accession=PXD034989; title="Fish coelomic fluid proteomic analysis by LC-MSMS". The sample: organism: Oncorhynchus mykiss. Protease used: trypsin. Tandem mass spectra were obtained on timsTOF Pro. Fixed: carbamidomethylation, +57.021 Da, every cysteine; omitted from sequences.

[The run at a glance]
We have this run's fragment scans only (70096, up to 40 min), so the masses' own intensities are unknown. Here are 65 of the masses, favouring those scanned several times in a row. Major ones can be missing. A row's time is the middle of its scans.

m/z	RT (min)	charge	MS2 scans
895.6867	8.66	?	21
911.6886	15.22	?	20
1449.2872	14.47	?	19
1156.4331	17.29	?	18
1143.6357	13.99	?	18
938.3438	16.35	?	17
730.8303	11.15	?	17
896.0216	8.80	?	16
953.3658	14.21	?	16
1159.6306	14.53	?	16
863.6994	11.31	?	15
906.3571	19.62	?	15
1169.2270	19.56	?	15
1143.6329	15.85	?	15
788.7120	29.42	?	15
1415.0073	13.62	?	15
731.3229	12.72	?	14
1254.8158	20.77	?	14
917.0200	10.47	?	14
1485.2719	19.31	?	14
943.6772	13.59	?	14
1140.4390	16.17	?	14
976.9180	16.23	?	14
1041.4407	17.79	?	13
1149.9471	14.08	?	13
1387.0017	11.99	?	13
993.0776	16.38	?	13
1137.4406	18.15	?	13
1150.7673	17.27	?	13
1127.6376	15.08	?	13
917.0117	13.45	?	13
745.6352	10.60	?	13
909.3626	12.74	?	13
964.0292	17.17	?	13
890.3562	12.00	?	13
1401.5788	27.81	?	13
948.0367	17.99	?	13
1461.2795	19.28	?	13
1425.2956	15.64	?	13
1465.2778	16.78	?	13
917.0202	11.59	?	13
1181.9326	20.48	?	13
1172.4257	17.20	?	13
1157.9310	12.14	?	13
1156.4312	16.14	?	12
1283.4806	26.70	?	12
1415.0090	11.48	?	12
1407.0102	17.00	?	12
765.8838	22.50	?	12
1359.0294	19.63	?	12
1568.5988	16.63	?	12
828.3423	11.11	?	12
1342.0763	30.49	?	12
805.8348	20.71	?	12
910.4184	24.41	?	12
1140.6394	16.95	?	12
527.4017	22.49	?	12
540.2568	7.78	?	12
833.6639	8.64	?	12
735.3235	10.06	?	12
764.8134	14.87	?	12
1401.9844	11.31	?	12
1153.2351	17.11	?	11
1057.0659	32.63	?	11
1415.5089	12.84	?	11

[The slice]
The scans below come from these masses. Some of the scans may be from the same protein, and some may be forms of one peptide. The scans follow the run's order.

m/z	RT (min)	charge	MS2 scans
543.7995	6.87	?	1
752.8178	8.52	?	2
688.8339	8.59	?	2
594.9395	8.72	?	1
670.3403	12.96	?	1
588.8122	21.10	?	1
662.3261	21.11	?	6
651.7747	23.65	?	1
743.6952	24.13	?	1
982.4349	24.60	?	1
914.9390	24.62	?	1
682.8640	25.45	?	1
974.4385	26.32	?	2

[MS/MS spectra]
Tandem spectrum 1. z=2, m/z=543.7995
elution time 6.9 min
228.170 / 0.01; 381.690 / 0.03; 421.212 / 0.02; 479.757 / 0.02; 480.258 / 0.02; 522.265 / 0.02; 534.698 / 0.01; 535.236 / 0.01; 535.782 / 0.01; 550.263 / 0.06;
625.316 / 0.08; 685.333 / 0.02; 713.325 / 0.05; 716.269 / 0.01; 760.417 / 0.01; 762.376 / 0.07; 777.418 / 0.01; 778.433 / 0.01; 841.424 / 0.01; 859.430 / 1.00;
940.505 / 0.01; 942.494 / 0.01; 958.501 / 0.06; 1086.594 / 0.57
Fragment annotation: 625.316 = y5, 762.376 = y6 +H, 381.690 = y6++, 859.430 = y7 +P, 958.501 = y8 +V, 479.757 = y8++, 228.170 = b2 +KV, 777.418 = b7, 940.505 = b8 +Y, 841.424 = y7-H2O, 421.212 = y7-H2O++, 1086.594 = precursor, 550.263 = int. PHSEV, 713.325 = int. PHSEVY, 480.258 = y8++ isotope
Top hit: KVPHSEVYK (prob. 0.99)
Source protein: Complement factor H (LOC110524788, A0A8C7PFF8, Oncorhynchus mykiss)

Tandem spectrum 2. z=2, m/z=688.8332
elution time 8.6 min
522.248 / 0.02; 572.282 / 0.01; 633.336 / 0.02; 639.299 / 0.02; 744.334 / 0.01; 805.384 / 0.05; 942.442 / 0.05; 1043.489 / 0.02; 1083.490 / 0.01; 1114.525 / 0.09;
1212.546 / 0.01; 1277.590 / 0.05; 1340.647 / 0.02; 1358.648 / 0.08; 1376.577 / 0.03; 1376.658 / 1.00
Fragment annotation: 633.336 = y5, 805.384 = y7 +GD, 942.442 = y8 +H, 1043.489 = y9 +T, 522.248 = y9++, 1114.525 = y10 +A, 1277.590 = y11 +Y, 639.299 = y11++, 572.282 = b5, 744.334 = b7 +GD, 1083.490 = b10 +HTT, 1212.546 = b11-H2O, 1376.658 = precursor
Top hit: VYATHGDHTTFK (prob. 0.99)
Source protein: Complement factor H (LOC110524788, A0A8C7PFF8, Oncorhynchus mykiss)

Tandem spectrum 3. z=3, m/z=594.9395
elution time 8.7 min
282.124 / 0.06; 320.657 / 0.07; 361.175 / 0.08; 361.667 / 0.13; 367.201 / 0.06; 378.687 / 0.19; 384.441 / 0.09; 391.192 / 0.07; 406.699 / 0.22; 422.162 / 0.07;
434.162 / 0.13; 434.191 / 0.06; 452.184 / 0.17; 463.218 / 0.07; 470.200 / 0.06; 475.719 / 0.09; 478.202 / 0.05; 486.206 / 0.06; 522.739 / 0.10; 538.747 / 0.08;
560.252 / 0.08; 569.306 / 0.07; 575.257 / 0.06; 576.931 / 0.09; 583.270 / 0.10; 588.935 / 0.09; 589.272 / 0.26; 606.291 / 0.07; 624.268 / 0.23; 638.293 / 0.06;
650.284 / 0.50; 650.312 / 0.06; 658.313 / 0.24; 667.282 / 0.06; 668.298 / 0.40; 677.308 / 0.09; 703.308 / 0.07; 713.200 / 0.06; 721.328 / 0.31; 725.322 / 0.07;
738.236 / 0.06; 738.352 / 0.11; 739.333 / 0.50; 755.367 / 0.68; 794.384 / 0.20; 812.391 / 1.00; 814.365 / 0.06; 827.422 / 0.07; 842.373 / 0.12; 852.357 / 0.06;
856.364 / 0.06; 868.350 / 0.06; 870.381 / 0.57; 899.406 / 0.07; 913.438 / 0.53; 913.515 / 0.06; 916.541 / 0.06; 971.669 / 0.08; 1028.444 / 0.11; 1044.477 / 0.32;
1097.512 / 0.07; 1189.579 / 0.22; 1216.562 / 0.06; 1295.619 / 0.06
Fragment annotation: 658.313 = y6, 755.367 = y7 +P, 812.391 = y8 +G, 406.699 = y8++, 913.438 = y9 +T, 1044.477 = y10 +M, 522.739 = y10++, 1216.562 = y12 +TA, 282.124 = b3 +HSG, 470.200 = b5 +ST, 668.298 = b7 +PT, 739.333 = b8 +A, 870.381 = b9 +M, 1028.444 = b11 +TG, 320.657 = y6-H2O++, 738.352 = y7-NH3, 794.384 = y8-H2O, 1097.512 = y11-H2O, 1295.619 = y13-H2O, 814.365 = y17-H2O++, 452.184 = b5-H2O, 650.284 = b7-H2O, 721.328 = b8-H2O, 852.357 = b9-H2O, 588.935 = precursor-H2O+++, 589.272 = precursor-NH3+++
Top hit: HSGSTPTAMTGPSADHTK (prob. 0.99)
Source protein: Zonadhesin (LOC110530235, A0A8K9UGK8, Oncorhynchus mykiss)

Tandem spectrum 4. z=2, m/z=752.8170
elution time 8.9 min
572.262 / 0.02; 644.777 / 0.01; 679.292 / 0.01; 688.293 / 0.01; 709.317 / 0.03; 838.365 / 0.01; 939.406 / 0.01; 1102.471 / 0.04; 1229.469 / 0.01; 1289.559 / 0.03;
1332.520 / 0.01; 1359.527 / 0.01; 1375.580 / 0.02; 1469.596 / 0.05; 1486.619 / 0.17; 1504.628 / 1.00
Fragment annotation: 572.262 = y4, 709.317 = y5 +H, 838.365 = y6 +E, 939.406 = y7 +T, 1102.471 = y8 +Y, 644.777 = y9++ +W, 1375.580 = y10 +S, 688.293 = y10++, 679.292 = y10-H2O++, 1504.628 = precursor
Top hit: ESWYTEHCHQK (prob. 0.90)
Source protein: Zonadhesin (LOC110530235, A0A8K9UGK8, Oncorhynchus mykiss)

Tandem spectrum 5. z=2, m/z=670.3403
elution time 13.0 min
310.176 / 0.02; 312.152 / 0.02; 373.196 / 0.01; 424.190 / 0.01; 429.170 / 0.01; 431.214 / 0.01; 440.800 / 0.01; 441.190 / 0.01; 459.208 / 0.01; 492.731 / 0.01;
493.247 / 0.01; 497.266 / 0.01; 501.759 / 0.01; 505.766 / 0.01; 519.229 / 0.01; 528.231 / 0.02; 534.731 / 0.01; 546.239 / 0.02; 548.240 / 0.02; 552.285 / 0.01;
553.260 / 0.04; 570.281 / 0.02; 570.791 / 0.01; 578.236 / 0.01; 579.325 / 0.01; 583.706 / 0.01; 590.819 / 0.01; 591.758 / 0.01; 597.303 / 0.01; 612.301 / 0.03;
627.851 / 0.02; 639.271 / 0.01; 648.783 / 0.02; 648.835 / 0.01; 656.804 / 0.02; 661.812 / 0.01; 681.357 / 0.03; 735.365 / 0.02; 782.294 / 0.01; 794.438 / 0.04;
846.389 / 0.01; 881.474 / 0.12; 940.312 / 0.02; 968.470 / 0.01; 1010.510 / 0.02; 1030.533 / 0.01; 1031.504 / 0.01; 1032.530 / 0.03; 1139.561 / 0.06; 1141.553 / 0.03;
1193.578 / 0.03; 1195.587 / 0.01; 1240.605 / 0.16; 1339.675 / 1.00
Fragment annotation: 310.176 = y2 +YK, 553.260 = y4 +NE, 681.357 = y5 +K, 794.438 = y6 +I, 881.474 = y7 +S, 1010.510 = y8 +E, 505.766 = y8++, 1139.561 = y9 +E, 570.281 = y9++, 1240.605 = y10 +T, 459.208 = b4, 546.239 = b5 +S, 1193.578 = b10, 612.301 = y10-NH3++, 312.152 = b3-H2O, 528.231 = b5-H2O, 431.214 = a4, 1339.675 = precursor
Top hit: VTEESIKNEYK (prob. 0.99)
Source protein: Complement factor H (LOC110524788, A0A8C7PFF8, Oncorhynchus mykiss)

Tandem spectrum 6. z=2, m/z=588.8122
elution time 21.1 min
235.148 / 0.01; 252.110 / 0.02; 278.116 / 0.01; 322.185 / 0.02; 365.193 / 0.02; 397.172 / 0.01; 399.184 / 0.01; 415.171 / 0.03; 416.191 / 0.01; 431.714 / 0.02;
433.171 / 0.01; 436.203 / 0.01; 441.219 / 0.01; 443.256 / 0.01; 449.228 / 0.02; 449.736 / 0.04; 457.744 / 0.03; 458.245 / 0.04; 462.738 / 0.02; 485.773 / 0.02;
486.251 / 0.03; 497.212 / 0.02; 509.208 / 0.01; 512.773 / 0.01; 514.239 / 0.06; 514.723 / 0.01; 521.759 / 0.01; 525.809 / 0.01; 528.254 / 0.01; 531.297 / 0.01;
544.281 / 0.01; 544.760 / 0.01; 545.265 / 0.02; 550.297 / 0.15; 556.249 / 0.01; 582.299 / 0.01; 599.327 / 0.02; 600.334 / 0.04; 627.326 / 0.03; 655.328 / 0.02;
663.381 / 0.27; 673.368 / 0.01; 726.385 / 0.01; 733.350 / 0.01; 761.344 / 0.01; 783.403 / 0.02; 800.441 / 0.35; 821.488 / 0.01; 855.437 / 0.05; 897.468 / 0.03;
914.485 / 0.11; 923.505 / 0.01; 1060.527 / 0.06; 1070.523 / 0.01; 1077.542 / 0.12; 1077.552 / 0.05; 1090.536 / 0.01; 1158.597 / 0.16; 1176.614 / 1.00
Fragment annotation: 322.185 = y2 +FR, 550.297 = y4 +VE, 663.381 = y5 +I, 800.441 = y6 +H, 914.485 = y7 +N, 457.744 = y7++, 1077.552 = y8 +Y, 514.239 = b4, 627.326 = b5 +I, 726.385 = b6 +V, 855.437 = b7 +E, 783.403 = y6-NH3, 897.468 = y7-NH3, 449.228 = y7-NH3++, 1060.527 = y8-NH3, 497.212 = b4-NH3, 235.148 = a2, 599.327 = a5, 1176.614 = precursor, 252.110 = int. NH, 365.193 = int. NHI, 415.171 = int. YNH, 528.254 = int. YNHI
Top hit: VYNHIVEFR (prob. 0.99)
Source protein: Zonadhesin (LOC110530235, A0A8K9UGK8, Oncorhynchus mykiss)

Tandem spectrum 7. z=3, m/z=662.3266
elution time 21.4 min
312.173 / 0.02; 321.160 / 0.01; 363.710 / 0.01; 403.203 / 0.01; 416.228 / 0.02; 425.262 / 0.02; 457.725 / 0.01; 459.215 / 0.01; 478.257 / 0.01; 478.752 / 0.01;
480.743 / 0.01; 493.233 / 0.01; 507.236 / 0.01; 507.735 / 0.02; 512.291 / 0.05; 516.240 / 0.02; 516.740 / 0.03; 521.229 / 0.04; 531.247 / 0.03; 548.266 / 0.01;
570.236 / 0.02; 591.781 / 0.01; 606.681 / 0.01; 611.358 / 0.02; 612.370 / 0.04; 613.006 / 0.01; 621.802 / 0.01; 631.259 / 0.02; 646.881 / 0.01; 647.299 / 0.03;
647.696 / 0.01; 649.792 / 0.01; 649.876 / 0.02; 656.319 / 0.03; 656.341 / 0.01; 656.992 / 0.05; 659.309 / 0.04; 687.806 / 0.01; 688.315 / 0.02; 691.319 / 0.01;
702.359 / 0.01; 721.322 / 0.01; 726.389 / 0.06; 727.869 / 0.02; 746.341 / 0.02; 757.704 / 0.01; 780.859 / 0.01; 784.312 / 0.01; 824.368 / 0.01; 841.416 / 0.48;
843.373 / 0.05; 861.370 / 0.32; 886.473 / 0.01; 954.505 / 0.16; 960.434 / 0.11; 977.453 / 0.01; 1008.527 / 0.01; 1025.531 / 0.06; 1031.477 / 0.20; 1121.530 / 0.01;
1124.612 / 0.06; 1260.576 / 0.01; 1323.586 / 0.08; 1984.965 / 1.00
Fragment annotation: 312.173 = y2 +HR, 425.262 = y3 +L, 512.291 = y4 +S, 611.358 = y5 +V, 726.389 = y6 +D, 841.416 = y7 +D, 954.505 = y8 +I, 1025.531 = y9 +A, 1124.612 = y10 +V, 727.869 = y13++ +QSD, 416.228 = b4, 531.247 = b5 +D, 659.309 = b6 +Q, 746.341 = b7 +S, 861.370 = b8 +D, 960.434 = b9 +V, 1031.477 = b10 +A, 516.240 = b10++, 687.806 = b13++ +IDD, 780.859 = b15++ +VS, 1008.527 = y9-NH3, 843.373 = b8-H2O, 507.236 = b10-H2O++, 507.735 = b10-NH3++, 656.319 = precursor-H2O+++, 1984.965 = precursor
Top hit: RGTTDQSDVAIDDVSLHR (prob. 0.99)
Source protein: Zonadhesin (LOC110530235, A0A8K9UGK8, Oncorhynchus mykiss)

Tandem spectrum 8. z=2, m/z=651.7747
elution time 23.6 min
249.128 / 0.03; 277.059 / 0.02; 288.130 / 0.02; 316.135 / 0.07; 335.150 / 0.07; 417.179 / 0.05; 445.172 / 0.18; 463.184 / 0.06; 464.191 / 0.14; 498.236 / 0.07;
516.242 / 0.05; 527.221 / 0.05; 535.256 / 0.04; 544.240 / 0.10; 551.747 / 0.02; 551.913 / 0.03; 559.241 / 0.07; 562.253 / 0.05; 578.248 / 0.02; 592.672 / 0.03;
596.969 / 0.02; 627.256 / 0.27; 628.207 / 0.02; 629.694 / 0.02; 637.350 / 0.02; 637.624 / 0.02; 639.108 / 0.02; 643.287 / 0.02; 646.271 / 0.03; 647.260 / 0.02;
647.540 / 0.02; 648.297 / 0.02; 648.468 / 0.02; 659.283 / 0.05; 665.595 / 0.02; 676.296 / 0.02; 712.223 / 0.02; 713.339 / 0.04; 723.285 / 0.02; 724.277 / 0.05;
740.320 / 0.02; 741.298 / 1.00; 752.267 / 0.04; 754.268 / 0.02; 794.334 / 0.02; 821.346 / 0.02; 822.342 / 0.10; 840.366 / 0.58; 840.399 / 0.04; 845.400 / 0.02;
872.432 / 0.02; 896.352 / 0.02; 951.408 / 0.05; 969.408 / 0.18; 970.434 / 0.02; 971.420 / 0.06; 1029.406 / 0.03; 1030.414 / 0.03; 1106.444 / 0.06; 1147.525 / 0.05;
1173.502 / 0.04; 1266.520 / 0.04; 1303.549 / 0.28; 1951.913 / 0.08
Fragment annotation: 335.150 = y2 +CR, 464.191 = y3 +E, 627.256 = y4 +Y, 741.298 = y5 +N, 840.366 = y6 +V, 969.408 = y7 +E, 1173.502 = y9 +GF, 463.184 = b4, 562.253 = b5 +V, 676.296 = b6 +N, 723.285 = y5-H2O, 724.277 = y5-NH3, 951.408 = y7-H2O, 578.248 = y9-H2O++, 445.172 = b4-H2O, 544.240 = b5-H2O, 821.346 = b7-H2O, 822.342 = b7-NH3, 648.297 = a6
Top hit: EGFEVNYECR (prob. 0.99)
Source protein: Complement factor H (LOC110524788, A0A8C7PFF8, Oncorhynchus mykiss)

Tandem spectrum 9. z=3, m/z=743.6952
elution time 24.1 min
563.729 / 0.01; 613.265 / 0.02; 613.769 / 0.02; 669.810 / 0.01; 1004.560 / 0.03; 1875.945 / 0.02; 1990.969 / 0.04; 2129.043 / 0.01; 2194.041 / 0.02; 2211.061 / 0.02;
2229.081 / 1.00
Fragment annotation: 1004.560 = y9, 1875.945 = y17, 1990.969 = y18 +D, 563.729 = b10++, 613.265 = b11++ +V, 669.810 = b12++ +L, 2229.081 = precursor, 613.769 = b11++ isotope
Top hit: THDFEGTNSHVLVQTTDLSK (prob. 0.90)
Source protein: Zonadhesin (LOC110530235, A0A8K9UGK8, Oncorhynchus mykiss)

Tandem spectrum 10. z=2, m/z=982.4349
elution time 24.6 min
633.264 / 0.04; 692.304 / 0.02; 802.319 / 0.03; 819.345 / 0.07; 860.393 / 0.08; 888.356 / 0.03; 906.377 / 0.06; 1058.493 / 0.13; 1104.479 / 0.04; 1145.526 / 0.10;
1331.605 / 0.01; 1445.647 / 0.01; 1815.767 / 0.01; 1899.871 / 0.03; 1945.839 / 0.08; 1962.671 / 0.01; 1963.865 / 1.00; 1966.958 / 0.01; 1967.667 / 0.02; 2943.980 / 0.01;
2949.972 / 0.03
Fragment annotation: 692.304 = y5, 860.393 = y7 +PA, 1058.493 = y9 +PT, 1145.526 = y10 +S, 1331.605 = y11 +W, 1445.647 = y12 +N, 633.264 = b6, 819.345 = b7 +W, 906.377 = b8 +S, 1104.479 = b10 +PT, 802.319 = b7-NH3, 1963.865 = precursor
Top hit: M[Oxidation]VNSANWSPTPACEEVR (prob. 0.90)
Source protein: Complement factor H (LOC110524788, A0A8C7PFF8, Oncorhynchus mykiss)

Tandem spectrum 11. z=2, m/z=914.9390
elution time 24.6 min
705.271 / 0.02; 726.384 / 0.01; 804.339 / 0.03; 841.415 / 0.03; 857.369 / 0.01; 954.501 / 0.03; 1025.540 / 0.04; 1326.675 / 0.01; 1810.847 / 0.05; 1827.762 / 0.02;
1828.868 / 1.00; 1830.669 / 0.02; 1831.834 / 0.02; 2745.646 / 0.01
Compared with scan 7, this peptide measures about 156.09 Da lighter. The peaks in common include scan 7's y6, y7, y8 and y9. Shifted by that mass: scan 7's b8 to 705.271 (b7 here), b9 to 804.339 (b8 here).
Fragment annotation: 726.384 = y6, 841.415 = y7 +D, 954.501 = y8 +I, 1025.540 = y9 +A, 1326.675 = y12 +SDV, 705.271 = b7, 804.339 = b8 +V, 857.369 = b9-H2O, 1828.868 = precursor
Top hit: GTTDQSDVAIDDVSLHR (prob. 0.90)
Source protein: Zonadhesin (LOC110530235, A0A8K9UGK8, Oncorhynchus mykiss)

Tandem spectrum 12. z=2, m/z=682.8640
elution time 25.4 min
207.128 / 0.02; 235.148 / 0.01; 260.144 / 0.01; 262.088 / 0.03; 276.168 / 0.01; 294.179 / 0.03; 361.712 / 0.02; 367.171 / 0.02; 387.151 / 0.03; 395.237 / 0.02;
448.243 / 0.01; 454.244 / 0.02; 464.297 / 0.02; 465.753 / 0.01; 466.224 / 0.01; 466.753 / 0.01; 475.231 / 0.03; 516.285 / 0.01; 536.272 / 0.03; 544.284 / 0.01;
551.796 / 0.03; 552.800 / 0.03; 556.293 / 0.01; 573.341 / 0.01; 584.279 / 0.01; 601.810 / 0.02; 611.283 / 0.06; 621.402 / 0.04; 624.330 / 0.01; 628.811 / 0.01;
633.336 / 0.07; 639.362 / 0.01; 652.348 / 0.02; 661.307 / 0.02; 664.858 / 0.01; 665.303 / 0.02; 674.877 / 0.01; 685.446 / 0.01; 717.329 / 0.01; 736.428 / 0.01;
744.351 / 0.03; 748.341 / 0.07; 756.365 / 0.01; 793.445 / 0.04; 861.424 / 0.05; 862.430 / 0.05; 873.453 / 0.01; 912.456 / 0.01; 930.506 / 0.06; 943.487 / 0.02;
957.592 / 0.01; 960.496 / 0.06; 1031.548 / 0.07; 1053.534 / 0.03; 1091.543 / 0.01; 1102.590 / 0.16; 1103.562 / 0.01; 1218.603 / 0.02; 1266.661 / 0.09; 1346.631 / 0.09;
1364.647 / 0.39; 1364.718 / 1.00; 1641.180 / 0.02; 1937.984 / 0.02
Fragment annotation: 294.179 = y2 +FK, 621.402 = y5 +LIT, 736.428 = y6 +D, 793.445 = y7 +G, 930.506 = y8 +H, 465.753 = y8++, 1031.548 = y9 +T, 516.285 = y9++, 1102.590 = y10 +A, 551.796 = y10++, 633.336 = y11++ +Y, 536.272 = b10++, 1218.603 = b11 +F, 276.168 = y2-H2O, 624.330 = y11-H2O++, 611.283 = b6-H2O, 1053.534 = b10-H2O, 235.148 = a2, 1364.718 = precursor, 367.171 = int. ATHG
Top hit: VYATHGDLITFK (prob. 0.99)
Source protein: a variant or close relative of Complement factor H (LOC110524788, A0A8C7PFF8, Oncorhynchus mykiss)

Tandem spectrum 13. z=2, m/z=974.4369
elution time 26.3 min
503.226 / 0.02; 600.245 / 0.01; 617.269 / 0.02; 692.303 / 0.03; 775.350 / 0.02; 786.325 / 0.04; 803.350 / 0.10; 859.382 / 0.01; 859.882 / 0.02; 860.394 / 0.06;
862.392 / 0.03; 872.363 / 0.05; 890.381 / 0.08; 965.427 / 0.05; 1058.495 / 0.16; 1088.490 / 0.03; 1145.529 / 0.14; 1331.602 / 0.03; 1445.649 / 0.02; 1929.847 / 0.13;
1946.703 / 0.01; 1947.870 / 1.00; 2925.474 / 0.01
Relative to scan 10, the neutral mass is about 16.00 Da lighter. Recurring here: scan 10's y5, y7, y9, y10, y11 and y12. Moved by the same mass: scan 10's b6 to 617.269, b7 to 803.350, b8 to 890.381, b10 to 1088.490.
Fragment annotation: 692.303 = y5, 860.394 = y7 +PA, 1058.495 = y9 +PT, 1145.529 = y10 +S, 1331.602 = y11 +W, 1445.649 = y12 +N, 859.382 = y15++ +NSA, 503.226 = b5, 617.269 = b6 +N, 803.350 = b7 +W, 890.381 = b8 +S, 1088.490 = b10 +PT, 600.245 = b6-NH3, 786.325 = b7-NH3, 872.363 = b8-H2O, 775.350 = a7, 862.392 = a8, 965.427 = precursor-H2O++, 1947.870 = precursor, 859.882 = y15++ isotope
Top hit: MVNSANWSPTPACEEVR (prob. 0.90)
Source protein: Complement factor H (LOC110524788, A0A8C7PFF8, Oncorhynchus mykiss)

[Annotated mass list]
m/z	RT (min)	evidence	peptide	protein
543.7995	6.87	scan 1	KVPHSEVYK	Complement factor H (A0A8C7PFF8)
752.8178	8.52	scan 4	ESWYTEHCHQK	Zonadhesin (A0A8K9UGK8)
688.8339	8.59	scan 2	VYATHGDHTTFK	Complement factor H (A0A8C7PFF8)
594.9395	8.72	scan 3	HSGSTPTAMTGPSADHTK	Zonadhesin (A0A8K9UGK8)
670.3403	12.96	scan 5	VTEESIKNEYK	Complement factor H (A0A8C7PFF8)
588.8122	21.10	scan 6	VYNHIVEFR	Zonadhesin (A0A8K9UGK8)
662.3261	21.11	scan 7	RGTTDQSDVAIDDVSLHR	Zonadhesin (A0A8K9UGK8)
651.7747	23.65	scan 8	EGFEVNYECR	Complement factor H (A0A8C7PFF8)
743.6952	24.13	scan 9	THDFEGTNSHVLVQTTDLSK	Zonadhesin (A0A8K9UGK8)
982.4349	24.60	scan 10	M[Oxidation]VNSANWSPTPACEEVR	Complement factor H (A0A8C7PFF8)
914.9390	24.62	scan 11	GTTDQSDVAIDDVSLHR	Zonadhesin (A0A8K9UGK8)
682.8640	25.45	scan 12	VYATHGDLITFK	a variant or close relative of Complement factor H (A0A8C7PFF8)
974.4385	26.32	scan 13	MVNSANWSPTPACEEVR	Complement factor H (A0A8C7PFF8)

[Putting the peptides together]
- Scans 1, 2, 5, 8, 10, 12 and 13: 6 peptides of Complement factor H (LOC110524788, A0A8C7PFF8, Oncorhynchus mykiss) or of its close relatives.
- Scans 3, 4, 6, 7, 9 and 11: 6 peptides of Zonadhesin (LOC110530235, A0A8K9UGK8, Oncorhynchus mykiss). These scans cover residues 922-939, 1034-1051, 1233-1243, 1302-1321 and 1413-1421 of its 1509 residues.